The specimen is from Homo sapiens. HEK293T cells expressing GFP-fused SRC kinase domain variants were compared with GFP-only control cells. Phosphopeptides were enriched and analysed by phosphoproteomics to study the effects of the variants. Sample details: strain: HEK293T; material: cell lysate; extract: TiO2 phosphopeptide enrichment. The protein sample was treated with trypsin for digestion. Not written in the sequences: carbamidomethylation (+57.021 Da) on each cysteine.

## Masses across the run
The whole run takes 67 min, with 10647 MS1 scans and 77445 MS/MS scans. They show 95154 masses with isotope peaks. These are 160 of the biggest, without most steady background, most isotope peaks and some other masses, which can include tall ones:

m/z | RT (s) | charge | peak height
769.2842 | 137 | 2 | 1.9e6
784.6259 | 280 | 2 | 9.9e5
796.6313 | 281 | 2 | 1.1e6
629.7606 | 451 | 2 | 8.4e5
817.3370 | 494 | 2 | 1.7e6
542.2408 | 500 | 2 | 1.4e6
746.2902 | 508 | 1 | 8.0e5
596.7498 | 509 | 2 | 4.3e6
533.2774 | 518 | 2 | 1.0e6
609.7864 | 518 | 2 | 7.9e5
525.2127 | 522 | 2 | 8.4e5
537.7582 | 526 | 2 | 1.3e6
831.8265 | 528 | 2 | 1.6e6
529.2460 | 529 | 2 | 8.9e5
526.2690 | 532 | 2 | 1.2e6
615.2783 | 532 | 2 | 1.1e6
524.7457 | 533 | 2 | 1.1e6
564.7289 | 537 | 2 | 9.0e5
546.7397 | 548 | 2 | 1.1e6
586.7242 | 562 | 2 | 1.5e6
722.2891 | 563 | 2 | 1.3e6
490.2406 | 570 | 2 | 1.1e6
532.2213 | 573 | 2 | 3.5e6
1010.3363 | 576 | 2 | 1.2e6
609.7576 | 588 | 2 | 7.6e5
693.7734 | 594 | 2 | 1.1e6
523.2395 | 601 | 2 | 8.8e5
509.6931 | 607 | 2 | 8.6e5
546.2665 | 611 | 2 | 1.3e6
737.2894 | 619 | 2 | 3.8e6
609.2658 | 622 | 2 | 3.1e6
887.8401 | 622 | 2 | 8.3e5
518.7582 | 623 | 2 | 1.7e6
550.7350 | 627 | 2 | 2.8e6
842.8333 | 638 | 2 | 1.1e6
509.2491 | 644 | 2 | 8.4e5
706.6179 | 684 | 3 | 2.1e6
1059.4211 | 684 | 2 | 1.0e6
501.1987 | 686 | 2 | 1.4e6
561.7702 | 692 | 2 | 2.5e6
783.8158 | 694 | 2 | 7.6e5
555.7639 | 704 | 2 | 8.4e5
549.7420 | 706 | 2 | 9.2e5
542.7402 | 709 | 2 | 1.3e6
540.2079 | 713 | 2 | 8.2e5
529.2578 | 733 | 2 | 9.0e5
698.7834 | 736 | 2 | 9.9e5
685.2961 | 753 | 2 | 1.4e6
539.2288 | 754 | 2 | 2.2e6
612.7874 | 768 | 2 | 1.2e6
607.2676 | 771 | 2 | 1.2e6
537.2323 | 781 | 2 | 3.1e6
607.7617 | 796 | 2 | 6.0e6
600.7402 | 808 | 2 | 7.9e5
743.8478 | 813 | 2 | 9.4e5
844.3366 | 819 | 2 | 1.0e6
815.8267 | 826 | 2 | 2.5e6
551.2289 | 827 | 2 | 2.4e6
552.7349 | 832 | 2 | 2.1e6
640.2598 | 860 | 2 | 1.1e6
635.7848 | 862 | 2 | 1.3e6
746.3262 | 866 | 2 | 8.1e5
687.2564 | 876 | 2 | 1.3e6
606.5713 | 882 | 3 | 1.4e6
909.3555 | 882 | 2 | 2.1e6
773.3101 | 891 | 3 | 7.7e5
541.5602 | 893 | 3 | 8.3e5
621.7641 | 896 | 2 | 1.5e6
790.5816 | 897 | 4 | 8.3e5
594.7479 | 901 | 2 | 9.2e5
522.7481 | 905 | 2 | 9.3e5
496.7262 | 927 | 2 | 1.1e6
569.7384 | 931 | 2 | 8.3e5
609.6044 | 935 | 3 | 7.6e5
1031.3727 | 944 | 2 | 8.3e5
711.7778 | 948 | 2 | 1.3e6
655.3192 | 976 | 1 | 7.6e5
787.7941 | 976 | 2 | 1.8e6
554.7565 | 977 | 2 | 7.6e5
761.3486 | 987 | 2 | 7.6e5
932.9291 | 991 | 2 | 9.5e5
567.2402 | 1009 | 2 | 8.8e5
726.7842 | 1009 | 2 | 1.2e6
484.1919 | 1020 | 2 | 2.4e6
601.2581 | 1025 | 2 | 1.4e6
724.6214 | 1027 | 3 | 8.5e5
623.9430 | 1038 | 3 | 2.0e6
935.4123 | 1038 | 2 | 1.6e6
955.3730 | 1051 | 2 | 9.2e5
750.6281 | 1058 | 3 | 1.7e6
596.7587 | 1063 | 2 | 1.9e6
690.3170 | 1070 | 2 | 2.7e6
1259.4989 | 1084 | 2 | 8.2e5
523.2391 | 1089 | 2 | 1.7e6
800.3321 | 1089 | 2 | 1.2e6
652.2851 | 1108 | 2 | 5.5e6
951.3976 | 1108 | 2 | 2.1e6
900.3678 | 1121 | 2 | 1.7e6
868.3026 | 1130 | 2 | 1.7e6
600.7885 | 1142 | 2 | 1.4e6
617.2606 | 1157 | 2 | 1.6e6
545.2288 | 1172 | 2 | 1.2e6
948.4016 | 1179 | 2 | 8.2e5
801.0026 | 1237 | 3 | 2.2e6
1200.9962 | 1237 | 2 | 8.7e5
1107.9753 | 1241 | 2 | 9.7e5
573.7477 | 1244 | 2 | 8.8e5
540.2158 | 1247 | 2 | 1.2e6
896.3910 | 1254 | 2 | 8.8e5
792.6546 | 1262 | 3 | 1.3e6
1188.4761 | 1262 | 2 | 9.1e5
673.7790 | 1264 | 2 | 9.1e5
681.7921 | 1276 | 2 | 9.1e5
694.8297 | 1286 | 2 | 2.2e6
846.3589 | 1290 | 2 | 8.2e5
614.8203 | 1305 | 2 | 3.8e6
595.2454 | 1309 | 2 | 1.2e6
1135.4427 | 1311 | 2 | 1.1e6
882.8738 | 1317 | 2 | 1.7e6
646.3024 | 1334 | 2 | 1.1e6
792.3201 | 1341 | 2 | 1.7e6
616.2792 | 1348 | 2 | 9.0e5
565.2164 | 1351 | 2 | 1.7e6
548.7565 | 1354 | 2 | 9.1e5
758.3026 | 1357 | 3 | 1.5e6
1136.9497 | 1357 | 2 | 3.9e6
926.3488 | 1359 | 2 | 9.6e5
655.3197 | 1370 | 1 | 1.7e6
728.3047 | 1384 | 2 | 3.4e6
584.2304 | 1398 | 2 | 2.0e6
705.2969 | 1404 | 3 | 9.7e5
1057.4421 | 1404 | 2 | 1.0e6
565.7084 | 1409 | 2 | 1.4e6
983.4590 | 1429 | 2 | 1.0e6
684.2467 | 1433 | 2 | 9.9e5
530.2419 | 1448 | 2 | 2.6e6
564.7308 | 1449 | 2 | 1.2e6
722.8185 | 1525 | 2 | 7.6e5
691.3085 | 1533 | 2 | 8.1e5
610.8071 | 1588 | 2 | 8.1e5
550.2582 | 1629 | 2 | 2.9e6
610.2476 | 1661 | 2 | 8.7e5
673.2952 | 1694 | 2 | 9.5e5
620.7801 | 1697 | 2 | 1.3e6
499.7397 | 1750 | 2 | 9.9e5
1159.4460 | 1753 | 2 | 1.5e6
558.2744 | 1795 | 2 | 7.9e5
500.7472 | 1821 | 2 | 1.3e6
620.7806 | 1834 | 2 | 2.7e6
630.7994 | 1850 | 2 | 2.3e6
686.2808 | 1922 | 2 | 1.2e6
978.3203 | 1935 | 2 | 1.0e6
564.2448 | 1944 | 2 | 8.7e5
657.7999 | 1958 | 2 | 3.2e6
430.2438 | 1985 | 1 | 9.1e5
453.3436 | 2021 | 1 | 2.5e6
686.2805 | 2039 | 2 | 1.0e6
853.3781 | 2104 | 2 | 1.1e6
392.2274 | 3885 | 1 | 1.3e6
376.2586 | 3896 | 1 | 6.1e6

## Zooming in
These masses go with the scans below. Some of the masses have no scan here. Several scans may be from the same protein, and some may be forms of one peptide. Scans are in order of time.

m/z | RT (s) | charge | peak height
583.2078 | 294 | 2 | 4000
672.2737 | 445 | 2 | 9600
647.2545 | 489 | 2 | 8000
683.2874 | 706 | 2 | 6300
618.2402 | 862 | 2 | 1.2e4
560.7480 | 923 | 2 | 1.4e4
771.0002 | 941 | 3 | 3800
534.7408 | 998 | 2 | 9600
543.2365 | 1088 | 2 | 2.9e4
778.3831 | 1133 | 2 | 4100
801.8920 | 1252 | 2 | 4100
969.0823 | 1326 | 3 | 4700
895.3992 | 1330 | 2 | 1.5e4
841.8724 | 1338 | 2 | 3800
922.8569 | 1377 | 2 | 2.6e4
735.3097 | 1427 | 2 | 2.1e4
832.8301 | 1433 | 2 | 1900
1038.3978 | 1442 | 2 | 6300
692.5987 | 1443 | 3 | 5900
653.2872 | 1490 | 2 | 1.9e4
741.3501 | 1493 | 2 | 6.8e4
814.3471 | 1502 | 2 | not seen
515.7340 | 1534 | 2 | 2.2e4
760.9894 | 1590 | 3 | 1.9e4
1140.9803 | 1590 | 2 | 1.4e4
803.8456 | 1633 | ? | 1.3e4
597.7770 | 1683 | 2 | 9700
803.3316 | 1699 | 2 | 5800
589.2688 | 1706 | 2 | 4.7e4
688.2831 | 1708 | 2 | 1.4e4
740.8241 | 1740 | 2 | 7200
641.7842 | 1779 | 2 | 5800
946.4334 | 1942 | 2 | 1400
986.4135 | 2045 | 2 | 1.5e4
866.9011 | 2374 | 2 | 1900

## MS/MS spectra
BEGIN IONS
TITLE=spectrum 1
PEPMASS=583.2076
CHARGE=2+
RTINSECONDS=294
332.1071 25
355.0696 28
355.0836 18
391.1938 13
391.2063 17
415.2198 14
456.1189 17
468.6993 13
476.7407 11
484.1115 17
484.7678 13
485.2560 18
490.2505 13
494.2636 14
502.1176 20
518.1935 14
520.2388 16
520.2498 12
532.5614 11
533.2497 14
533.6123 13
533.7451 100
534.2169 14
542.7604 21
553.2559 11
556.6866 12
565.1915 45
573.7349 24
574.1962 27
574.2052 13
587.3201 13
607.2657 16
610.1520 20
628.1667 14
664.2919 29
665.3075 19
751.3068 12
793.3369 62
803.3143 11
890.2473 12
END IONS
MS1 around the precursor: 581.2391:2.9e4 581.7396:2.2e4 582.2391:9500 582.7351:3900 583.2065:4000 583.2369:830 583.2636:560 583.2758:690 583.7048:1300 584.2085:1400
Likeliest peptide: EY(+79.97)EGSEDTR
How sure: 99%
From: Angiomotin (AMOT, Q4VCS5)
Ions assigned: {"internal SED": 332.1071, "b2-H2O": 355.0696, "y3": 391.1938, "b3-H2O": 484.1115, "b3": 502.1176, "y4": 520.2388, "precursor-H3PO4++": 534.2169, "precursor-H2O++": 574.1962, "y5": 607.2657, "b5-H2O": 628.1667, "y6": 664.2919, "y7": 793.3369, "b7": 890.2473}

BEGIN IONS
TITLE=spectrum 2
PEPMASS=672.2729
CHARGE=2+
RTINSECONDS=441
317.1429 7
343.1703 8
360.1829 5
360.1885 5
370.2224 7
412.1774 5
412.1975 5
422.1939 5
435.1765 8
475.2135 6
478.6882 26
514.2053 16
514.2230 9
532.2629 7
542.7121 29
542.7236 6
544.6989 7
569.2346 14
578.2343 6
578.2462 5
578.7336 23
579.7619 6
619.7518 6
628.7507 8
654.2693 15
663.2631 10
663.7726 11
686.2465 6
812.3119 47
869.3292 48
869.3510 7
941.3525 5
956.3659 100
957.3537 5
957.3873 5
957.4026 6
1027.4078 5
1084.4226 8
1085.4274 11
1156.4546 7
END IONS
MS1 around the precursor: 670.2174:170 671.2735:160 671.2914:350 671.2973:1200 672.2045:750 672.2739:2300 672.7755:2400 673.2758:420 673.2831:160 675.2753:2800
Likeliest peptide: STAGASGGAY(+79.97)EHR
How sure: 99%
From: Heterogeneous nuclear ribonucleoprotein H (HNRNPH1, P31943)
Ions assigned: {"b4": 317.1429, "y7++": 435.1765, "b6": 475.2135, "y8++": 478.6882, "y9++": 514.2053, "b7-H2O": 514.2230, "y10++": 542.7121, "y11-H2O++": 569.2346, "y11++": 578.2343, "y12-H2O++": 619.7518, "y12++": 628.7507, "precursor-H2O++": 663.2631, "y6": 812.3119, "y7": 869.3292, "y8": 956.3659, "y9": 1027.4078, "y10": 1084.4226}

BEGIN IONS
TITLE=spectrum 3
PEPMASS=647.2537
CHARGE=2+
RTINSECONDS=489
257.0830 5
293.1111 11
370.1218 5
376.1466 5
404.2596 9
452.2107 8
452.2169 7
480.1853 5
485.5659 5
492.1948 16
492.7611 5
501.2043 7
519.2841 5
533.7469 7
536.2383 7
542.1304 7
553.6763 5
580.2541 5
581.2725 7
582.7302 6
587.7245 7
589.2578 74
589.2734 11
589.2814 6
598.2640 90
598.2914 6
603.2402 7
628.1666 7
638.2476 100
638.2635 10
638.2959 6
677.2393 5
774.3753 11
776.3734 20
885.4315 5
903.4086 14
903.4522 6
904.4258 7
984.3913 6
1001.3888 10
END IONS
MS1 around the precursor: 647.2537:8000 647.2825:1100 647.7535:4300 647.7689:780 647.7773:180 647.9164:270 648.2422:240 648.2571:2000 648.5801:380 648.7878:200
Likeliest peptide: EYEGS(+79.97)EDTRK
How sure: 99%
From: Angiomotin (AMOT, Q4VCS5)
Ions assigned: {"b2": 293.1111, "y3": 404.2596, "y8-H3PO4++": 452.2107, "y8-H2O++": 492.1948, "y8++": 501.2043, "y4": 519.2841, "y9-H3PO4++": 533.7469, "y9++": 582.7302, "precursor-H3PO4++": 598.2640, "b5-H2O": 628.1666, "precursor-H2O++": 638.2476, "b6-H3PO4": 677.2393, "y7-H3PO4": 774.3753, "y8-H3PO4": 903.4086, "y8": 1001.3888}

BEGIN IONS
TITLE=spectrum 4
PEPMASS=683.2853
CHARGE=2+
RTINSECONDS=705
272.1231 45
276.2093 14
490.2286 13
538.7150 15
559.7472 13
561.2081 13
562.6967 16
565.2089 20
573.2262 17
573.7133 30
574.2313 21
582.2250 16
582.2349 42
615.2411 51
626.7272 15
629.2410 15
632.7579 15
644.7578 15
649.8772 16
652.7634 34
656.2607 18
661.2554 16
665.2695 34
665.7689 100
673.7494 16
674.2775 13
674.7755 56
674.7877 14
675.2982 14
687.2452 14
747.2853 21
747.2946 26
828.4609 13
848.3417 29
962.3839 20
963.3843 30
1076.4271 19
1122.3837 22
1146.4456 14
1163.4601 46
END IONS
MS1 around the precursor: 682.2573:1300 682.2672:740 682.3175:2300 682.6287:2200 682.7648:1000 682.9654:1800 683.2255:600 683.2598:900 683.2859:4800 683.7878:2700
Likeliest peptide: TTSNNTY(+79.97)EVEK
How sure: 99%
From: DNA-directed RNA polymerase III subunit RPC1 (POLR3A, O14802)
Ions assigned: {"b3-H2O": 272.1231, "y8++": 538.7150, "y9-H2O++": 573.2262, "y9++": 582.2349, "y10++": 632.7579, "precursor-H2O++": 674.2775, "y5": 747.2946, "y6": 848.3417, "y7": 962.3839, "y8": 1076.4271, "y9": 1163.4601}

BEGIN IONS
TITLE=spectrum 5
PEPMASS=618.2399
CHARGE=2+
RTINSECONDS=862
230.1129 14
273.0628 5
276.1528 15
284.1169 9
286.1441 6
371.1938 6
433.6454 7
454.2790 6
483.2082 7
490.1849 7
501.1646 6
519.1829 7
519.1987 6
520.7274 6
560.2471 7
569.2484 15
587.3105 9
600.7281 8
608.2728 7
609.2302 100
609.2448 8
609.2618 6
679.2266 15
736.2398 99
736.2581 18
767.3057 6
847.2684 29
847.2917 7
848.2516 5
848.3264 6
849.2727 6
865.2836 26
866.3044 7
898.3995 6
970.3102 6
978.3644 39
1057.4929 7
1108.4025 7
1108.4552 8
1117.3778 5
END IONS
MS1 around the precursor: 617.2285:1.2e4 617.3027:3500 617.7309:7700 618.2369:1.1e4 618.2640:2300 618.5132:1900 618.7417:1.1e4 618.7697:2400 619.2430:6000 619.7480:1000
Likeliest peptide: QELEGCY(+79.97)EK
How sure: 99%
From: Angiomotin (AMOT, Q4VCS5)
Ions assigned: {"a2": 230.1129, "y2": 276.1528, "b3": 371.1938, "b4-NH3": 483.2082, "y3": 519.1829, "precursor-H3PO4++": 569.2484, "precursor-H2O++": 609.2302, "y4": 679.2266, "y5": 736.2398, "y6-H2O": 847.2684, "y6-NH3": 848.2516, "y6": 865.2836, "y7": 978.3644}

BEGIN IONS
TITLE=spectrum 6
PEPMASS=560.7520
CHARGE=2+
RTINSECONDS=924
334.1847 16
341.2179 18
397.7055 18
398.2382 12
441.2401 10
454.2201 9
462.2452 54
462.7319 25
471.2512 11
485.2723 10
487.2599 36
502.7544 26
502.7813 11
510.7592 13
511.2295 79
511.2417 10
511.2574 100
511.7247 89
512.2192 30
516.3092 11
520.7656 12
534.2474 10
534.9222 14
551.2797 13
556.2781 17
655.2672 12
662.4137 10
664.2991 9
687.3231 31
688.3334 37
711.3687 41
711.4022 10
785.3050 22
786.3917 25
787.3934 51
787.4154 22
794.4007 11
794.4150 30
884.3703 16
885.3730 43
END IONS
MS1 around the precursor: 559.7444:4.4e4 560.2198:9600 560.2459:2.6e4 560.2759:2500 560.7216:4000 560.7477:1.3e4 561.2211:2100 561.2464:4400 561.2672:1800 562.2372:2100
Likeliest peptide: EVT(+79.97)PESGPPK
How sure: 90%
From: 28S rRNA (cytosine(4447)-C(5))-methyltransferase (NOP2, P46087)
Ions assigned: {"y3": 341.2179, "y8-H3PO4++": 397.7055, "y4": 398.2382, "y5": 485.2723, "y7": 711.3687, "y8-H3PO4": 794.4007}

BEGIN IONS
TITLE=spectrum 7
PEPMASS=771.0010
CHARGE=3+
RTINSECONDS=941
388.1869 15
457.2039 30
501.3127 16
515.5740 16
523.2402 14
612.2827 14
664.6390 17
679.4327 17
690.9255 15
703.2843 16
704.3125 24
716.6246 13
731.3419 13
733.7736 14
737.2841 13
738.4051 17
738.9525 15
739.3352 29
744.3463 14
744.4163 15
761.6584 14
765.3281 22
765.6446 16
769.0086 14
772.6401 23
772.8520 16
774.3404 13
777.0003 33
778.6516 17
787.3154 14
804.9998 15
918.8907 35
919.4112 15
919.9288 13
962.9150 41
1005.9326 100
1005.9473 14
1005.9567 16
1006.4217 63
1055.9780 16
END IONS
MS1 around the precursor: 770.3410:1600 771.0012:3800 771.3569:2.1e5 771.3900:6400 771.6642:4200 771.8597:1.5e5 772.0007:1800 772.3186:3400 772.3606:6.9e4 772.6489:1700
Likeliest peptide: SNVSSPAT(+79.97)PTASSSSSTT(+79.97)PTRK
How sure: 15%
Lower-ranked matches: SNVSSPAT(+79.97)PTASSSSS(+79.97)TTPTRK (confidence 5%); SNVSSPAT(+79.97)PTASSSS(+79.97)STTPTRK (confidence 5%); another sequence or form (confidence 75%)
The doubt is over which residue is modified.
From: TP53-binding protein 1 (TP53BP1, Q12888), if the peptide is right
Ions assigned (first sequence): {"b4": 388.1869, "b5-H2O": 457.2039, "y4": 501.3127, "y14++": 744.3463, "precursor-NH3+++": 765.3281, "y17++": 918.8907, "y19++": 1005.9326}

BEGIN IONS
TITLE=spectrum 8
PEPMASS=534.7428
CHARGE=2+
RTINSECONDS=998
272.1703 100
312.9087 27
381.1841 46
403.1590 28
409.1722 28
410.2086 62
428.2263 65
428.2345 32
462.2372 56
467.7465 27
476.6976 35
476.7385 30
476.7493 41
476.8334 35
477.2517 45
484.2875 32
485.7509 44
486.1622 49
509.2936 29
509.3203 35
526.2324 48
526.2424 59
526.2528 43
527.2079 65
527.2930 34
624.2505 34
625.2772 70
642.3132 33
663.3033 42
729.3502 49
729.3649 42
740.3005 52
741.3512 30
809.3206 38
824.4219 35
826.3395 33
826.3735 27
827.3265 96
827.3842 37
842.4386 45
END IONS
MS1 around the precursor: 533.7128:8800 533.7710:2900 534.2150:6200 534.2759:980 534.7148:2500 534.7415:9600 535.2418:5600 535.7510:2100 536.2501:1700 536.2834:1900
Likeliest peptide: QLSDVSS(+79.97)PR
How sure: 90%
Lower-ranked matches: QLSDVS(+79.97)SPR (confidence 10%)
The doubt is over which residue is modified.
From: Ankycorbin (RAI14, Q9P0K7)
Ions assigned (first sequence): {"y2": 272.1703, "y4-H3PO4": 428.2263, "precursor-H3PO4++": 485.7509, "precursor-NH3++": 526.2324, "b5-NH3": 526.2528, "y5-H3PO4": 527.2930, "y5": 625.2772, "y6-H3PO4": 642.3132, "y7-H3PO4": 729.3502, "y6": 740.3005, "y7-H2O": 809.3206, "y7": 827.3265, "y8-H3PO4": 842.4386}

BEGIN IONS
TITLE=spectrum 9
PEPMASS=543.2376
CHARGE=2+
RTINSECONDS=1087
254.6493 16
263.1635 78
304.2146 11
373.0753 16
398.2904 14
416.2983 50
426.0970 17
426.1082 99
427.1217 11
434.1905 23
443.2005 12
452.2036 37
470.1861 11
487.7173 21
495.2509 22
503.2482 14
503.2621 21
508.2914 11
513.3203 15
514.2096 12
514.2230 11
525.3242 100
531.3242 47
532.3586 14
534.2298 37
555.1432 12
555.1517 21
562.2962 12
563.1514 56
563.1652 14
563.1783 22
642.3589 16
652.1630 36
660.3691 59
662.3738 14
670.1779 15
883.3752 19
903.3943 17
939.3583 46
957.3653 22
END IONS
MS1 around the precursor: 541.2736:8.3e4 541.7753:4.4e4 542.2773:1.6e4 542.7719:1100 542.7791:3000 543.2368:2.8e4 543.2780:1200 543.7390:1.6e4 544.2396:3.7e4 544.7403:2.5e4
Likeliest peptide: (-17.03)-QAY(+79.97)EDLRK
How sure: 99%
From: Structural maintenance of chromosomes protein 4 (SMC4, Q9NTJ3)
Ions assigned: {"y3-H2O": 398.2904, "y3": 416.2983, "b3": 426.1082, "y6-H2O++": 443.2005, "y6++": 452.2036, "b7++": 470.1861, "y7++": 487.7173, "y4-H2O": 513.3203, "y4": 531.3242, "precursor-H2O++": 534.2298, "b4": 555.1517, "y5-H2O": 642.3589, "b5-H2O": 652.1630, "y5": 660.3691, "b5": 670.1779, "y6": 903.3943, "b7": 939.3583}

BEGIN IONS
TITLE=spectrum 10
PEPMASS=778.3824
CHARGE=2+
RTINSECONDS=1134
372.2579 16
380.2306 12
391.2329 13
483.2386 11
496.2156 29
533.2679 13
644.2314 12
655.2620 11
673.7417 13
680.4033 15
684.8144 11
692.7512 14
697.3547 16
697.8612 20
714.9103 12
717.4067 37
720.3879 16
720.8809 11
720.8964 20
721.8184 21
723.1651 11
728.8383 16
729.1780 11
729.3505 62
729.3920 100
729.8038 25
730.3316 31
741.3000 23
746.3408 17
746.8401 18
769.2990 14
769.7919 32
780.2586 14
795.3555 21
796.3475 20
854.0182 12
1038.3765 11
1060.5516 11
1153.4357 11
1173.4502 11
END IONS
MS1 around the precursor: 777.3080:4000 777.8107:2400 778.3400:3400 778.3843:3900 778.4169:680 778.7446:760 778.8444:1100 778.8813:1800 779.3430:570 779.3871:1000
Likeliest peptide: IKSS(+79.97)PS(+79.97)PEVVKPK
How sure: 35%
Lower-ranked matches: IKS(+79.97)SPS(+79.97)PEVVKPK (confidence 10%); another sequence or form (confidence 55%)
The doubt is over which residue is modified.
From: Probable JmjC domain-containing histone demethylation protein 2C (JMJD1C, Q15652), if the peptide is right
Ions assigned (first sequence): {"y3": 372.2579, "b4": 496.2156, "precursor-H3PO4++": 729.3920, "y9": 1060.5516}

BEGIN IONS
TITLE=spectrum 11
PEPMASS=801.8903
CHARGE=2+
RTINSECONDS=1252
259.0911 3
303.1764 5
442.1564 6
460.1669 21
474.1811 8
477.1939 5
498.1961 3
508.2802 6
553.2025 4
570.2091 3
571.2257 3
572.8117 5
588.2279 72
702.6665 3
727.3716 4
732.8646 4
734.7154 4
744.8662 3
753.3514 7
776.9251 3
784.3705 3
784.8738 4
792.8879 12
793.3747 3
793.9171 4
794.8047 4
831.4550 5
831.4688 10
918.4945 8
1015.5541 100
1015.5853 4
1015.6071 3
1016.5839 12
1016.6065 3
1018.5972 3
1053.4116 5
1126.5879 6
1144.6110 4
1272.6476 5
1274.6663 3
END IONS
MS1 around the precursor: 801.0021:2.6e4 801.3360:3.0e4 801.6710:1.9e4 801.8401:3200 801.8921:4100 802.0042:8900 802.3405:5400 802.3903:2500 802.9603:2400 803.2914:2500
Likeliest peptide: NSEEQPSGGTTVLQR
How sure: 99%
From: Angiomotin (AMOT, Q4VCS5)
Ions assigned: {"internal EE": 259.0911, "y2": 303.1764, "b4-H2O": 442.1564, "b4": 460.1669, "internal SEEQ": 474.1811, "y10++": 508.2802, "b5-H2O": 570.2091, "b5": 588.2279, "y14++": 744.8662, "precursor-H2O++": 792.8879, "precursor-NH3++": 793.3747, "y8": 831.4688, "y9": 918.4945, "y10": 1015.5541, "y11-NH3": 1126.5879, "y12": 1272.6476}

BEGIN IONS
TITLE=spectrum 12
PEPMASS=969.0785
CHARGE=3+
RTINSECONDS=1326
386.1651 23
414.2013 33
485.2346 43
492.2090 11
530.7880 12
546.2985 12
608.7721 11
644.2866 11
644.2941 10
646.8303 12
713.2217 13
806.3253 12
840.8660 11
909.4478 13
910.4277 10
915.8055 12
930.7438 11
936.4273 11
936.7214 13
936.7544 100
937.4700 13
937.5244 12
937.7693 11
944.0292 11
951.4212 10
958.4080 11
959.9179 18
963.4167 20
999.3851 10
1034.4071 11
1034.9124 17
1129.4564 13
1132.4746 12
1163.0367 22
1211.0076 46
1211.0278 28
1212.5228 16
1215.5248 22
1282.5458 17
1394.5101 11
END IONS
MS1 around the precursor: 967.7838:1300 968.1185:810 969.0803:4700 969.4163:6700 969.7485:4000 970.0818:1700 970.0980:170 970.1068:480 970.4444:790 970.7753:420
Likeliest peptide: VNEAAPEKPQDDS(+79.97)GTAGGISS(+79.97)TSASVNR
How sure: 15%
Lower-ranked matches: VNEAAPEKPQDDS(+79.97)GTAGGISSTS(+79.97)ASVNR (confidence 10%); VNEAAPEKPQDDS(+79.97)GTAGGIS(+79.97)STSASVNR (confidence 5%); VNEAAPEKPQDDSGT(+79.97)AGGISS(+79.97)TSASVNR (confidence 5%); another sequence or form (confidence 65%)
The doubt is over which residue is modified.
From: E3 ubiquitin-protein ligase UBR4 (UBR4, Q5T4S7), if the peptide is right
Ions assigned (first sequence): {"internal NEAA": 386.1651, "b4": 414.2013, "b5": 485.2346, "y5": 546.2985, "y16++": 806.3253, "b19-H3PO4++": 910.4277, "precursor-H3PO4+++": 936.4273, "precursor-NH3+++": 963.4167, "y23++": 1211.0076, "y12": 1215.5248}

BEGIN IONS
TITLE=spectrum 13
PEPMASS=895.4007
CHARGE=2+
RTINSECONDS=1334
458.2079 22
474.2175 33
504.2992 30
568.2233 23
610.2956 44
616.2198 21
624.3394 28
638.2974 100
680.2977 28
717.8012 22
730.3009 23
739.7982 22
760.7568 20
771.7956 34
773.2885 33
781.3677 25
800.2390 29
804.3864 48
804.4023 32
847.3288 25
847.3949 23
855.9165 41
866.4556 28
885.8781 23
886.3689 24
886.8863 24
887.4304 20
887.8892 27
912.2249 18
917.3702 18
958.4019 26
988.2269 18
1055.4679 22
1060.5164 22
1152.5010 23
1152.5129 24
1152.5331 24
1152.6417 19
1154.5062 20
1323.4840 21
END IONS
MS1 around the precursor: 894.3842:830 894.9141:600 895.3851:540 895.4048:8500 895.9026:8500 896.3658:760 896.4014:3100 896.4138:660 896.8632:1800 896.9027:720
Likeliest peptide: NDIASHPPVEGSY(+79.97)APR
How sure: 85%
Lower-ranked matches: another sequence or form (confidence 15%)
From: Staphylococcal nuclease domain-containing protein 1 (SND1, Q7KZF4)
Ions assigned: {"b6": 638.2974, "y12-NH3++": 680.2977, "y6": 730.3009, "precursor-NH3++": 886.8863, "y9": 1055.4679, "b10": 1060.5164, "y10": 1152.5129}

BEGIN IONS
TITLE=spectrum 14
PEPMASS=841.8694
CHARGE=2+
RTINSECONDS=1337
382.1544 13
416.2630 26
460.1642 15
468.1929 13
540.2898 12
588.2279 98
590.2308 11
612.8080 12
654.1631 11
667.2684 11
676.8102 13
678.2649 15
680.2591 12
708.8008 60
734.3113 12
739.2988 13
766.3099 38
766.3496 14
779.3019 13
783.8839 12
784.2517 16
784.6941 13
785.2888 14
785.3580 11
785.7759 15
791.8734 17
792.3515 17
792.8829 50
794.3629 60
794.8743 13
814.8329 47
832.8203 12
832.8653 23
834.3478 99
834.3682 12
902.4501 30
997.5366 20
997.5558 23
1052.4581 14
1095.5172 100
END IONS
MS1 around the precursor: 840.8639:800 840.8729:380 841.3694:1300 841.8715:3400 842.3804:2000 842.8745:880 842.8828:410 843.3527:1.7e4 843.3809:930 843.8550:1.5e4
Likeliest peptide: NSEEQPSGGT(+79.97)TVLQR
How sure: 35%
Lower-ranked matches: NSEEQPSGGTT(+79.97)VLQR (confidence 30%); NSEEQPS(+79.97)GGTTVLQR (confidence 20%)
The doubt is over which residue is modified.
From: Angiomotin (AMOT, Q4VCS5)
Ions assigned (first sequence): {"y3": 416.2630, "b4": 460.1642, "b5": 588.2279, "b6-H2O": 667.2684, "y12++": 676.8102, "precursor-H3PO4++": 792.8829, "precursor-H2O++": 832.8653, "y10-H3PO4": 997.5366, "y10": 1095.5172}

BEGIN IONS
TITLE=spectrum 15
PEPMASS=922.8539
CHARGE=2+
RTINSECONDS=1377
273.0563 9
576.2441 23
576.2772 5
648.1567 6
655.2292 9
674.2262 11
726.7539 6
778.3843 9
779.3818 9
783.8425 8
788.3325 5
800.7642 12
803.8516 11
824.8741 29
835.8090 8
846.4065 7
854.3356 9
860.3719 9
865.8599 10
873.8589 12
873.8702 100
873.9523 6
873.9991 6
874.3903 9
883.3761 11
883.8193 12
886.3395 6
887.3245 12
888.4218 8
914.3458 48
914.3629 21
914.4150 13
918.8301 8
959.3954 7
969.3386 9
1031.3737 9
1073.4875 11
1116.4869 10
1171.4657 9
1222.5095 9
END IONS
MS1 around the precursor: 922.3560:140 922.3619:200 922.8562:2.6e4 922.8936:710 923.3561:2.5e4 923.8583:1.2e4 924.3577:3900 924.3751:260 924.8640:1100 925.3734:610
Likeliest peptide: HTGPNS(+79.97)PDT(+79.97)ANDGFVR
How sure: 80%
Lower-ranked matches: HT(+79.97)GPNSPDT(+79.97)ANDGFVR (confidence 10%)
The doubt is over which residue is modified.
From: Heterogeneous nuclear ribonucleoprotein H (HNRNPH1, P31943) (or a close relative)
Ions assigned (first sequence): {"b6-H3PO4": 576.2441, "y5-NH3": 576.2772, "b6": 674.2262, "y12++": 726.7539, "y7": 778.3843, "y7 iso1": 779.3818, "b8-H3PO4": 788.3325, "b15++": 835.8090, "y15++": 854.3356, "precursor-H3PO4++": 873.8702, "precursor-NH3++": 914.3458, "y8": 959.3954, "b9-H3PO4": 969.3386, "y10-H3PO4": 1073.4875, "y10": 1171.4657}

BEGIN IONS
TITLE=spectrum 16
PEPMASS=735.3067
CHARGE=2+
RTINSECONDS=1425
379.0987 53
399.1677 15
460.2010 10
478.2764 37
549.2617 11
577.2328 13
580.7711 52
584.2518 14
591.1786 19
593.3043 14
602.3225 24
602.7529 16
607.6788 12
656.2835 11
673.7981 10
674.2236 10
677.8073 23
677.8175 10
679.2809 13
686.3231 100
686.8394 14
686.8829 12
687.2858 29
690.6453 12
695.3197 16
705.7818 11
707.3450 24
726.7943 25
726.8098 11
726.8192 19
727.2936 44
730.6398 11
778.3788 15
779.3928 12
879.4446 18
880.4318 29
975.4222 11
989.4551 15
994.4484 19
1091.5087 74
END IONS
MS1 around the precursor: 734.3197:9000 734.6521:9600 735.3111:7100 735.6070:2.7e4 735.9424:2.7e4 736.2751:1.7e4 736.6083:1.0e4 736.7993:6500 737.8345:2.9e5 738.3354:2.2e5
Likeliest peptide: PNS(+79.97)PDTANDGFVR
How sure: 99%
From: Heterogeneous nuclear ribonucleoprotein H (HNRNPH1, P31943) (or a close relative)
Ions assigned: {"b3": 379.0987, "y4": 478.2764, "y11-H3PO4++": 580.7711, "b5": 591.1786, "y5": 593.3043, "b6-H2O": 674.2236, "precursor-H3PO4++": 686.3231, "y6": 707.3450, "precursor-NH3++": 726.7943, "precursor-NH3++ iso1": 727.2936, "y7": 778.3788, "y8": 879.4446, "y9": 994.4484, "y10": 1091.5087}

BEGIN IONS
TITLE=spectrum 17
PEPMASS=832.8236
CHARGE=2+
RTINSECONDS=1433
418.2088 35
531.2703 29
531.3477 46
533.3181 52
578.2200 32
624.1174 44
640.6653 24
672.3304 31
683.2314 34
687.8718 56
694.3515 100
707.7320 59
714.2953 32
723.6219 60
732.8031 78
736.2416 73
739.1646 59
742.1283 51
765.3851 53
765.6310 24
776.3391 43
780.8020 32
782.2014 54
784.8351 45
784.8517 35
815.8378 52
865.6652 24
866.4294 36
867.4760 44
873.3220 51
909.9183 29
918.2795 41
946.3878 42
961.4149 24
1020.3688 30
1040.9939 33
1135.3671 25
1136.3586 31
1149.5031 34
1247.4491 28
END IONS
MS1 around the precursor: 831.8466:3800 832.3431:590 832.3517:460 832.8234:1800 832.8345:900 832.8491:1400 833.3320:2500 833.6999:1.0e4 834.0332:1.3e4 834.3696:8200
Likeliest peptide: NEDS(+79.97)GSETAYLENR
How sure: 50%
Lower-ranked matches: NEDSGS(+79.97)ETAYLENR (confidence 40%)
The doubt is over which residue is modified.
From: Coiled-coil domain-containing protein 14 (CCDC14, Q49A88)
Ions assigned (first sequence): {"y3": 418.2088, "y5": 694.3515, "y6": 765.3851, "b7-NH3": 782.2014, "y7": 866.4294, "b9-H3PO4": 873.3220, "b11": 1247.4491}

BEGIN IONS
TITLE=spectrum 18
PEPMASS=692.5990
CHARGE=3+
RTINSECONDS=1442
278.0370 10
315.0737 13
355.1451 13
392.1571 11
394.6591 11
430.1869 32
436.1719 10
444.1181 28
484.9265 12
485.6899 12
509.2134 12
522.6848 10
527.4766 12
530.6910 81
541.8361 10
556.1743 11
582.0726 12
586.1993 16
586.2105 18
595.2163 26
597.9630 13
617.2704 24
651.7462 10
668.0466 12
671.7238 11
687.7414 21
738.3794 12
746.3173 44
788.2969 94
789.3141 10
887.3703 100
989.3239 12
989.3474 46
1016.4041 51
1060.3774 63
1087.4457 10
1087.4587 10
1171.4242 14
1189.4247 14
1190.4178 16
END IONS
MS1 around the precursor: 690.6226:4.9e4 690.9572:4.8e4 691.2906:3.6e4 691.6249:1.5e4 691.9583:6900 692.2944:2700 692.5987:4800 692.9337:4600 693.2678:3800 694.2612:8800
Likeliest peptide: NYHSGNDVEAY(+79.97)EY(+79.97)LNK
How sure: 90%
From: NEDD8 ultimate buster 1 (NUB1, Q9Y5A7)
Ions assigned: {"internal AY(+79.97)": 315.0737, "b7++": 394.6591, "internal EAY(+79.97)": 444.1181, "y7++": 530.6910, "y8-H2O++": 586.2105, "y8++": 595.2163, "y4": 617.2704, "y5": 746.3173, "b7": 788.2969, "b8": 887.3703, "y6": 989.3474, "b9": 1016.4041, "y7": 1060.3774, "b10": 1087.4457, "y8-H2O": 1171.4242, "y8": 1189.4247, "y8 iso1": 1190.4178}

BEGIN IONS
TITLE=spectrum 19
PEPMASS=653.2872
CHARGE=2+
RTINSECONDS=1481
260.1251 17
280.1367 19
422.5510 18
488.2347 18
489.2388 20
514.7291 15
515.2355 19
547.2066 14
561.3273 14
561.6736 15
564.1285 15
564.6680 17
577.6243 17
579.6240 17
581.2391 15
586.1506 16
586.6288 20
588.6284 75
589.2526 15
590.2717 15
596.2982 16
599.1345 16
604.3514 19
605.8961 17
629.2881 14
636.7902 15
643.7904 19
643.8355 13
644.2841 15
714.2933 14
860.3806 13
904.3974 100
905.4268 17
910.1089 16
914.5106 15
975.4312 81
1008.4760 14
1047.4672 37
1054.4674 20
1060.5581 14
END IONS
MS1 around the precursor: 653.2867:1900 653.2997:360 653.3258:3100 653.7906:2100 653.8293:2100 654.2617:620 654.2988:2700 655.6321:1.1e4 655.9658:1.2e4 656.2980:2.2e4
Likeliest peptide: GAMAATY(+79.97)SALNR
How sure: 80%
Lower-ranked matches: GAMAATYS(+79.97)ALNR (confidence 10%)
The doubt is over which residue is modified.
From: Ribosomal protein S6 kinase alpha-3 (RPS6KA3, P51812)
Ions assigned (first sequence): {"y9-H2O++": 514.7291, "y9-H2O++ iso1": 515.2355, "y10++": 589.2526, "precursor-H2O++": 644.2841, "y7": 904.3974, "y8": 975.4312}

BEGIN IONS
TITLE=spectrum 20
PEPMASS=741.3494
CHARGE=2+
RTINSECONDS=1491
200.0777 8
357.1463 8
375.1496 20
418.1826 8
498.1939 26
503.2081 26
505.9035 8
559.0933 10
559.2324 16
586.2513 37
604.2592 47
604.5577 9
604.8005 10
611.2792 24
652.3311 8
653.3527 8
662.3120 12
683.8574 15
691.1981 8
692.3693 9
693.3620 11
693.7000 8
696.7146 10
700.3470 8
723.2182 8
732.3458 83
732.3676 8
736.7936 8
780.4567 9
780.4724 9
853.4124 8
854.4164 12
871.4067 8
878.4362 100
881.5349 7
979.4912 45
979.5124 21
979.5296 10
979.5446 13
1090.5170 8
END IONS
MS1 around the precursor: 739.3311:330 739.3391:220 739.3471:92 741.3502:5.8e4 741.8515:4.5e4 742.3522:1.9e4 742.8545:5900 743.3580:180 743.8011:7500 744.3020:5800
Likeliest peptide: GTDTQTPAVLSPS(+79.97)K
How sure: 75%
Lower-ranked matches: GTDTQTPAVLS(+79.97)PSK (confidence 25%)
The doubt is over which residue is modified.
From: 28S rRNA (cytosine(4447)-C(5))-methyltransferase (NOP2, P46087)
Ions assigned (first sequence): {"b4": 375.1496, "y4": 498.1939, "b5": 503.2081, "b6-H2O": 586.2513, "b6": 604.2592, "y11++": 604.8005, "y5": 611.2792, "y12++": 662.3120, "precursor-H2O++": 732.3458, "y8-H3PO4": 780.4567, "b9-H2O": 853.4124, "b9": 871.4067, "y8": 878.4362, "y9": 979.4912, "y10-NH3": 1090.5170}

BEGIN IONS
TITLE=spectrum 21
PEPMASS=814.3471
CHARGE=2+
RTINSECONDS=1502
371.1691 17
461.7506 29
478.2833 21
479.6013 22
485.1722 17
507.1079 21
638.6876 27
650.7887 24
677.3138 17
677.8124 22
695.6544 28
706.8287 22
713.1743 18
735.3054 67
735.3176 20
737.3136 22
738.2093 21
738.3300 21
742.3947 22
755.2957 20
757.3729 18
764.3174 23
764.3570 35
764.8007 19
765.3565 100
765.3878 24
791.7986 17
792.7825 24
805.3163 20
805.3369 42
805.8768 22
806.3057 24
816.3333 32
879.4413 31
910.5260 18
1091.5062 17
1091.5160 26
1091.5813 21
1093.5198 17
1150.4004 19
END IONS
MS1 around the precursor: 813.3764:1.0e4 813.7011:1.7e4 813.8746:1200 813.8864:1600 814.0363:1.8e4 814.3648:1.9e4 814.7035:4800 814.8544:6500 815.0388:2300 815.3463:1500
Likeliest peptide: TGPNS(+79.97)PDTANDGFVR
How sure: 40%
Lower-ranked matches: another sequence or form (confidence 60%)
From: Heterogeneous nuclear ribonucleoprotein H (HNRNPH1, P31943) (or a close relative), if the peptide is right
Ions assigned: {"y4": 478.2833, "y13++": 735.3054, "y14-NH3++": 755.2957, "precursor-H3PO4++": 765.3565, "precursor-H2O++": 805.3369, "y8": 879.4413, "y10": 1091.5160, "b11": 1150.4004}

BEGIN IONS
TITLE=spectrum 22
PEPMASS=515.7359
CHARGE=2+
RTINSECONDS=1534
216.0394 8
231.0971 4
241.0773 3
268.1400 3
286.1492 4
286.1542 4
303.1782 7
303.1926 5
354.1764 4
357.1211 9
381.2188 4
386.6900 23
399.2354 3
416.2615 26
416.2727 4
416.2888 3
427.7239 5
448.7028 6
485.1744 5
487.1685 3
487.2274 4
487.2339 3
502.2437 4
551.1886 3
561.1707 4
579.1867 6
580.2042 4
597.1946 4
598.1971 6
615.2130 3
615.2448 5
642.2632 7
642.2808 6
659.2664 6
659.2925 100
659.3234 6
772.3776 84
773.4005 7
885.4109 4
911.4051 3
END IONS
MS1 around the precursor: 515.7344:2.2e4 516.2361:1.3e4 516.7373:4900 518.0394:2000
Likeliest peptide: EELY(+79.97)LQR
How sure: 99%
From: Structural maintenance of chromosomes protein 4 (SMC4, Q9NTJ3)
Ions assigned: {"a2": 231.0971, "y2-NH3": 286.1492, "y2": 303.1782, "internal LY(+79.97)": 357.1211, "y5++": 386.6900, "y3-NH3": 399.2354, "y3": 416.2615, "b4-H2O": 597.1946, "b4": 615.2130, "y4-NH3": 642.2632, "y4": 659.2925, "y5": 772.3776}

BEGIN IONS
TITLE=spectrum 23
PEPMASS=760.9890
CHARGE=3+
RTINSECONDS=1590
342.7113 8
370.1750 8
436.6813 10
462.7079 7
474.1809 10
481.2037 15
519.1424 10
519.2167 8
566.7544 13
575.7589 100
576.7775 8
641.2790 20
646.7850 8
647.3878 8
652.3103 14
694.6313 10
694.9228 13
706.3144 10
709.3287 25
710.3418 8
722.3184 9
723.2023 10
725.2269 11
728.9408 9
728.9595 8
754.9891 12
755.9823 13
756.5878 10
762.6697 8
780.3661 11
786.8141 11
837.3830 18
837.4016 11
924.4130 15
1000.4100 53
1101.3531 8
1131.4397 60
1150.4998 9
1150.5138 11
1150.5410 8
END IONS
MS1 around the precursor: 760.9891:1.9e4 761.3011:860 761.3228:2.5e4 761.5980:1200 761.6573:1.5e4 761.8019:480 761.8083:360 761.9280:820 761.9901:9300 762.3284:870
Likeliest peptide: KIY(+79.97)QEEEMPESGAGSEFNR
How sure: 90%
From: General transcription factor IIF subunit 1 (GTF2F1, P35269)
Ions assigned: {"y9++": 462.7079, "y11-H2O++": 566.7544, "y11++": 575.7589, "y12++": 641.2790, "y5": 652.3103, "y6": 709.3287, "precursor-H2O+++": 754.9891, "y7": 780.3661, "b13++": 786.8141, "y8": 837.3830, "y9": 924.4130, "b7": 1000.4100, "b8": 1131.4397, "y11": 1150.5138}

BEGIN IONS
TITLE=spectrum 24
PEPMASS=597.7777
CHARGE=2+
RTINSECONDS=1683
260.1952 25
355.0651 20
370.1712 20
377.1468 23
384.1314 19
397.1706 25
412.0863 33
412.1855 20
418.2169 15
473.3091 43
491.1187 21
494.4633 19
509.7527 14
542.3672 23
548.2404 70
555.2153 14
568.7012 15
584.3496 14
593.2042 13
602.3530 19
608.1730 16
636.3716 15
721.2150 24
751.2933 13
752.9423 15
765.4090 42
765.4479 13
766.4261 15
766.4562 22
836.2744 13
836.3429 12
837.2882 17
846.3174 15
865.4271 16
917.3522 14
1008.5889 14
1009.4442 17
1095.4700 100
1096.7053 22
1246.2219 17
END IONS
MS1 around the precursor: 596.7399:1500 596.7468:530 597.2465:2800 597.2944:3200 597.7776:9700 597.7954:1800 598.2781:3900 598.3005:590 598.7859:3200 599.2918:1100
Likeliest peptide: VSY(+79.97)YENVIK
How sure: 95%
From: Tyrosine--tRNA ligase, cytoplasmic (YARS1, P54577)
Ions assigned: {"y2": 260.1952, "y4": 473.3091, "y8++": 548.2404, "y5-H2O": 584.3496, "b4": 593.2042, "y5": 602.3530, "y6": 765.4090, "b6": 836.2744, "b7-H2O": 917.3522, "y8": 1095.4700}

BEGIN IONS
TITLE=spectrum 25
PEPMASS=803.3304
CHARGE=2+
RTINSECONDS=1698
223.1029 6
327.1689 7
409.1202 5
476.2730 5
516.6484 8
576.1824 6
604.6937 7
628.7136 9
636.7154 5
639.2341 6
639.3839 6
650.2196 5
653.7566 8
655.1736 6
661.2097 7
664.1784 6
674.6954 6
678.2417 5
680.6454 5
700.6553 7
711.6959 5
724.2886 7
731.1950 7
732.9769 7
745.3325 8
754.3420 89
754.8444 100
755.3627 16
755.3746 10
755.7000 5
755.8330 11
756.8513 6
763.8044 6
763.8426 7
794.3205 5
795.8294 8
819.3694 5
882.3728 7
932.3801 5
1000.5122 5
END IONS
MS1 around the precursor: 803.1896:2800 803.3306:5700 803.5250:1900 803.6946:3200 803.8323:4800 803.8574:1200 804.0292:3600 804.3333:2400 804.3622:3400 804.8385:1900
Likeliest peptide: KES(+79.97)GELY(+79.97)YSIEK
How sure: 45%
Lower-ranked matches: KES(+79.97)GELYY(+79.97)SIEK (confidence 45%)
The doubt is over which residue is modified.
From: TP53-binding protein 1 (TP53BP1, Q12888)
Ions assigned (first sequence): {"b3-H3PO4": 327.1689, "y4": 476.2730, "b6": 724.2886, "precursor-H3PO4++": 754.3420, "precursor-H3PO4++ iso1": 754.8444, "precursor-H2O++": 794.3205, "y6": 882.3728}

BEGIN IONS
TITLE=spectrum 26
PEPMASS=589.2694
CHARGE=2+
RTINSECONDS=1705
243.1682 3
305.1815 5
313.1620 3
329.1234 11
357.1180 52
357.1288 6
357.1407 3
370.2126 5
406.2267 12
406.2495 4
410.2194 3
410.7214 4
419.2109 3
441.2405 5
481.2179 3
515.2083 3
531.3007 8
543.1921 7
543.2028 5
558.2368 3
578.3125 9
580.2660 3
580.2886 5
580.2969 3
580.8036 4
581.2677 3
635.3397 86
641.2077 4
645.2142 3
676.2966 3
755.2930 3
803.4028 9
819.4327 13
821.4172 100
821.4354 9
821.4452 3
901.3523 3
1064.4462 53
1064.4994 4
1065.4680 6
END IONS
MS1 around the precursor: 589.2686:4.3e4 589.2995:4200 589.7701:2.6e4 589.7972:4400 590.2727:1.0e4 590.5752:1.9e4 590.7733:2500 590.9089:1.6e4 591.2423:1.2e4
Likeliest peptide: IY(+79.97)WGTATTGK
How sure: 99%
From: Tyrosine--tRNA ligase, cytoplasmic (YARS1, P54577)
Ions assigned: {"y3": 305.1815, "a2": 329.1234, "b2": 357.1180, "y4": 406.2267, "a3": 515.2083, "b3": 543.2028, "y6": 578.3125, "precursor-H2O++": 580.2660, "y7": 635.3397, "y8-H2O": 803.4028, "y8": 821.4172, "y9": 1064.4462}

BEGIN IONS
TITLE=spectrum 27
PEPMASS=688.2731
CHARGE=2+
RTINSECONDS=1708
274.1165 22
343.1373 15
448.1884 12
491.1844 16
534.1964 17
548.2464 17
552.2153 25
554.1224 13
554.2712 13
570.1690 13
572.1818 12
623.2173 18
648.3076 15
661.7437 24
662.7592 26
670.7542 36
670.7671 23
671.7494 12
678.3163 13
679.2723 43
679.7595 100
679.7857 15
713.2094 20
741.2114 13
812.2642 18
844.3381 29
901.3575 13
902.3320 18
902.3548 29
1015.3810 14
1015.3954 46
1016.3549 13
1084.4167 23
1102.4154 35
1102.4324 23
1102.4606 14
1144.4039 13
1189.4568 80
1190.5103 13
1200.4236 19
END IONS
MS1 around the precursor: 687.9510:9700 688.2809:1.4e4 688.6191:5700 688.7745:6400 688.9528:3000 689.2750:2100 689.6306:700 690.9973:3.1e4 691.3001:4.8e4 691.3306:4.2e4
Likeliest peptide: WSSNGYFY(+79.97)SGK
How sure: 90%
Lower-ranked matches: WSSNGY(+79.97)FYSGK (confidence 10%)
The doubt is over which residue is modified.
From: TP53-binding protein 1 (TP53BP1, Q12888)
Ions assigned (first sequence): {"b2": 274.1165, "b3-H2O": 343.1373, "y4": 534.1964, "precursor-H2O++": 679.2723, "precursor-NH3++": 679.7595, "y6": 844.3381, "y7": 901.3575, "y8": 1015.3954, "y9-H2O": 1084.4167, "y9": 1102.4324, "y10": 1189.4568}

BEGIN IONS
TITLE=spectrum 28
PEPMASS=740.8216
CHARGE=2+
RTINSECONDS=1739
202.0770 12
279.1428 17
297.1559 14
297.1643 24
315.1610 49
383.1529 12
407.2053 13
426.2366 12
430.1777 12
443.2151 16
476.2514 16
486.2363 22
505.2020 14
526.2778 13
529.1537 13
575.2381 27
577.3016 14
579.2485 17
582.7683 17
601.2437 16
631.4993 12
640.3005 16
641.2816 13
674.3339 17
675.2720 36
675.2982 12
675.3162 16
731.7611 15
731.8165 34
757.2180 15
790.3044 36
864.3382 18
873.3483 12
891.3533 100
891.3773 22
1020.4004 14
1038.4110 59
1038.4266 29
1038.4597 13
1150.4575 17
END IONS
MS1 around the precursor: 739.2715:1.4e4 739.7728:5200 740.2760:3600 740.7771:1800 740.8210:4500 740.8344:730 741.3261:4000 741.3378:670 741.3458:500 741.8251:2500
Likeliest peptide: NSIQFTDGY(+79.97)EVK
How sure: 90%
From: Ribosomal protein S6 kinase alpha-3 (RPS6KA3, P51812)
Ions assigned: {"b3-H2O": 297.1559, "b3": 315.1610, "internal SIQF": 476.2514, "y9-NH3++": 575.2381, "y5": 675.2720, "y11-NH3++": 675.2982, "precursor-H2O++": 731.8165, "y6": 790.3044, "y7-H2O": 873.3483, "y7": 891.3533, "y8-H2O": 1020.4004, "y8": 1038.4110}

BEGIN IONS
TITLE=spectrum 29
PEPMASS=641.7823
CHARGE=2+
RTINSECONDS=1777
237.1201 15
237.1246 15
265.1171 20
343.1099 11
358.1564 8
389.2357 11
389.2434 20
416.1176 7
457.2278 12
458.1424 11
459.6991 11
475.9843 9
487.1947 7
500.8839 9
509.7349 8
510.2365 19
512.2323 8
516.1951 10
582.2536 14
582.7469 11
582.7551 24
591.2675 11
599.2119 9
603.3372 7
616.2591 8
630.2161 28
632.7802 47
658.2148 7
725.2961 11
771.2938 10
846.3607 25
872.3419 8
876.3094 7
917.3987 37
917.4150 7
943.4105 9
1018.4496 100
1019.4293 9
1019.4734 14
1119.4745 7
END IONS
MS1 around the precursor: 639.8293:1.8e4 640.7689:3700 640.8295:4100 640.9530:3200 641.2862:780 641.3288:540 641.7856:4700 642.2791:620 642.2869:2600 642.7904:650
Likeliest peptide: TYTAY(+79.97)VDLEK
How sure: 99%
From: Tyrosine--tRNA ligase, cytoplasmic (YARS1, P54577)
Ions assigned: {"a2": 237.1246, "b2": 265.1171, "y3": 389.2357, "internal VDLE": 457.2278, "y8++": 509.7349, "y9-H2O++": 582.2536, "y9-NH3++": 582.7469, "y9++": 591.2675, "y5": 603.3372, "precursor-H2O++": 632.7802, "y6": 846.3607, "b7-H2O": 876.3094, "y7": 917.3987, "y8": 1018.4496}

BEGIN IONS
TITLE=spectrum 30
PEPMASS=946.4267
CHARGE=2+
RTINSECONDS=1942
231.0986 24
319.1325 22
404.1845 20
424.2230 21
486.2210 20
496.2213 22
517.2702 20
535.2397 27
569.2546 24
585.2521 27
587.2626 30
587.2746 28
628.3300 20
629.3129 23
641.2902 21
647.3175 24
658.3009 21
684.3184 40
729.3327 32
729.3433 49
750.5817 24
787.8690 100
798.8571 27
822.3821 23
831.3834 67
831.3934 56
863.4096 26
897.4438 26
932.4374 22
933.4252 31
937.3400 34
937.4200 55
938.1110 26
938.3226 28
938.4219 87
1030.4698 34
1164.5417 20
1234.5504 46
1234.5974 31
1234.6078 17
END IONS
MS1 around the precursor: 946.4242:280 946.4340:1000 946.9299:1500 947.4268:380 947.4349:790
Likeliest peptide: TESPATAAETASEELDNR
How sure: 99%
From: Structural maintenance of chromosomes protein 4 (SMC4, Q9NTJ3)
Ions assigned: {"b2": 231.0986, "y3": 404.1845, "b5": 486.2210, "y4": 517.2702, "b6-H2O": 569.2546, "b6": 587.2626, "b7": 658.3009, "b8": 729.3433, "y15++": 787.8690, "y16-H2O++": 822.3821, "y16++": 831.3834, "y8": 933.4252, "precursor-H2O++": 937.4200, "b11": 1030.4698, "y11": 1234.5504}

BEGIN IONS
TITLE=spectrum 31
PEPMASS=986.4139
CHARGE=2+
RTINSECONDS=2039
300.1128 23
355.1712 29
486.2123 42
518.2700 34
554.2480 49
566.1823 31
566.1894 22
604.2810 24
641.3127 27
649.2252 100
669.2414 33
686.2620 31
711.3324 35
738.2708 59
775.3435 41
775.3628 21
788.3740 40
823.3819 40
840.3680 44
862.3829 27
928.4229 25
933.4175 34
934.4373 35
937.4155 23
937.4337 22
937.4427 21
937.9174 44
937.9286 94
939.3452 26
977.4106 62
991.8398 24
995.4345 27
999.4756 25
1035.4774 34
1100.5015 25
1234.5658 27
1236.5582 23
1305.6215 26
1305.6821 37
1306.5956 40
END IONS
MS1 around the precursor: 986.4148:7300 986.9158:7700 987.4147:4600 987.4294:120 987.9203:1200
Relative to scan 30, the neutral mass is about 79.97 Da heavier. Recurring here: that scan's y8 and y11. Shifted by that mass: scan 30's b5 to 566.1823, b7 to 738.2708.
Likeliest peptide: TES(+79.97)PATAAETASEELDNR
How sure: 65%
Lower-ranked matches: T(+79.97)ESPATAAETASEELDNR (confidence 20%); another sequence or form (confidence 15%)
The doubt is over which residue is modified.
From: Structural maintenance of chromosomes protein 4 (SMC4, Q9NTJ3)
Ions assigned (first sequence): {"b5": 566.1823, "b6-H2O": 649.2252, "b8-H3PO4": 711.3324, "b7": 738.2708, "y6": 775.3628, "b9-H3PO4": 840.3680, "y7": 862.3829, "y8": 933.4175, "precursor-H3PO4++": 937.4155, "precursor-H3PO4++ iso1": 937.9174, "precursor-H2O++": 977.4106, "y11": 1234.5658}

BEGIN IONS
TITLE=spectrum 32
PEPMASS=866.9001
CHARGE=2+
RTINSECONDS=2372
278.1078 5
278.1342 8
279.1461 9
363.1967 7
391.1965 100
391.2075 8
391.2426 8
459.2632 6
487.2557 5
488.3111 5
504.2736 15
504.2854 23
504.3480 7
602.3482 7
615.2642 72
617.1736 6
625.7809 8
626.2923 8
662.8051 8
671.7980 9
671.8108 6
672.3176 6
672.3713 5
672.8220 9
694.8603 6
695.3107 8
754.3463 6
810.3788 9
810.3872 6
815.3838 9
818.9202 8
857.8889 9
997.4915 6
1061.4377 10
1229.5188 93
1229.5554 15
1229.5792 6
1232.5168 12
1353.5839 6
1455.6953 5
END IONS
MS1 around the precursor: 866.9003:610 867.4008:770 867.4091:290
Likeliest peptide: NYLLPAGY(+79.97)SLEEQR
How sure: 85%
Lower-ranked matches: another sequence or form (confidence 15%)
From: TP53-binding protein 1 (TP53BP1, Q12888)
Ions assigned: {"a3": 363.1967, "b3": 391.1965, "b4-NH3": 487.2557, "b4": 504.2854, "y10++": 615.2642, "y11-H2O++": 662.8051, "y11++": 671.8108, "y11++ iso1": 672.3176, "b6": 672.3713, "y11++ iso2": 672.8220, "precursor-H2O++": 857.8889, "y8": 1061.4377, "y10": 1229.5188, "y12": 1455.6953}

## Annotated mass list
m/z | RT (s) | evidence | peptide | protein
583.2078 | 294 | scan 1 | EY(+79.97)EGSEDTR | AMOT
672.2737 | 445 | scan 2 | STAGASGGAY(+79.97)EHR | HNRNPH1
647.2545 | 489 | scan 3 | EYEGS(+79.97)EDTRK | AMOT
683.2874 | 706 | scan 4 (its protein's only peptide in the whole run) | TTSNNTY(+79.97)EVEK | POLR3A (rests on one peptide)
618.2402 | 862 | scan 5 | QELEGCY(+79.97)EK | AMOT
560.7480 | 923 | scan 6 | EVT(+79.97)PESGPPK | NOP2
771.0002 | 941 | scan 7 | SNVSSPAT(+79.97)PTASSSSSTT(+79.97)PTRK (only a guess) | TP53BP1, if the peptide is right
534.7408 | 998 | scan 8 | QLSDVSS(+79.97)PR (site uncertain) | RAI14
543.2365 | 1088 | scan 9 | (-17.03)-QAY(+79.97)EDLRK | SMC4
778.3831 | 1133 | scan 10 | IKSS(+79.97)PS(+79.97)PEVVKPK (only a guess) | JMJD1C, if the peptide is right
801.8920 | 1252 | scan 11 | NSEEQPSGGTTVLQR | AMOT
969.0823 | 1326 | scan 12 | VNEAAPEKPQDDS(+79.97)GTAGGISS(+79.97)TSASVNR (only a guess) | UBR4, if the peptide is right
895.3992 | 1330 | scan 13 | NDIASHPPVEGSY(+79.97)APR | SND1
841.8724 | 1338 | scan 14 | NSEEQPSGGT(+79.97)TVLQR (site uncertain) | AMOT
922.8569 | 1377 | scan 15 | HTGPNS(+79.97)PDT(+79.97)ANDGFVR (site uncertain) | HNRNPH1 (or a close relative)
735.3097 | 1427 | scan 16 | PNS(+79.97)PDTANDGFVR | HNRNPH1 (or a close relative)
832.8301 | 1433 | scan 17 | NEDS(+79.97)GSETAYLENR (site uncertain) | CCDC14
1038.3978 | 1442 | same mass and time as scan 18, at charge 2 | NYHSGNDVEAY(+79.97)EY(+79.97)LNK | NUB1
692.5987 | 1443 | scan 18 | NYHSGNDVEAY(+79.97)EY(+79.97)LNK | NUB1
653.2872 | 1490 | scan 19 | GAMAATY(+79.97)SALNR (site uncertain) | RPS6KA3
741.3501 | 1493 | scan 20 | GTDTQTPAVLSPS(+79.97)K (site uncertain) | NOP2
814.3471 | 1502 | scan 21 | TGPNS(+79.97)PDTANDGFVR (only a guess) | HNRNPH1 (or a close relative), if the peptide is right
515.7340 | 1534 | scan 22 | EELY(+79.97)LQR | SMC4
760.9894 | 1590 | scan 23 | KIY(+79.97)QEEEMPESGAGSEFNR | GTF2F1
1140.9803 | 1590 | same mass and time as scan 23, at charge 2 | KIY(+79.97)QEEEMPESGAGSEFNR | GTF2F1
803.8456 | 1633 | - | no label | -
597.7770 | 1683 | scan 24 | VSY(+79.97)YENVIK | YARS1
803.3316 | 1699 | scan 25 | KES(+79.97)GELY(+79.97)YSIEK (site uncertain) | TP53BP1
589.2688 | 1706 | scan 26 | IY(+79.97)WGTATTGK | YARS1
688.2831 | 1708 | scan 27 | WSSNGYFY(+79.97)SGK (site uncertain) | TP53BP1
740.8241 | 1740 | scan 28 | NSIQFTDGY(+79.97)EVK | RPS6KA3
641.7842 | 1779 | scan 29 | TYTAY(+79.97)VDLEK | YARS1
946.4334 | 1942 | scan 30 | TESPATAAETASEELDNR | SMC4
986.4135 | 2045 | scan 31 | TES(+79.97)PATAAETASEELDNR (site uncertain) | SMC4
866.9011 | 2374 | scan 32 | NYLLPAGY(+79.97)SLEEQR | TP53BP1

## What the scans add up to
- Scans 1, 3, 5, 11 and 14: 4 peptides of Angiomotin (AMOT, Q4VCS5). These scans cover residues 3-17, 450-458 and 526-535 of its 1084 residues.
- Scans 2, 15 and 16: 3 peptides of Heterogeneous nuclear ribonucleoprotein H (HNRNPH1, P31943). These scans cover residues 99-114 and 363-375 of its 449 residues. 2 of the peptides could also come from a close relative. Scan 21 may belong here too.
- Scans 6 and 20: 2 peptides of 28S rRNA (cytosine(4447)-C(5))-methyltransferase (NOP2, P46087). These scans cover residues 193-202 and 722-735 of its 812 residues.
- Scans 9, 22, 30 and 31: 3 peptides of Structural maintenance of chromosomes protein 4 (SMC4, Q9NTJ3). These scans cover residues 39-56, 1100-1106 and 1122-1129 of its 1288 residues.
- Scans 19 and 28: 2 peptides of Ribosomal protein S6 kinase alpha-3 (RPS6KA3, P51812). These scans cover residues 414-425 and 701-712 of its 740 residues.
- Scans 24, 26 and 29: 3 peptides of Tyrosine--tRNA ligase, cytoplasmic (YARS1, P54577). These scans cover residues 38-47, 94-102 and 288-297 of its 528 residues.
- Scans 25, 27 and 32: 3 peptides of TP53-binding protein 1 (TP53BP1, Q12888). These scans cover residues 1495-1505, 1563-1574 and 1845-1858 of its 1972 residues. Scan 7 may belong here too.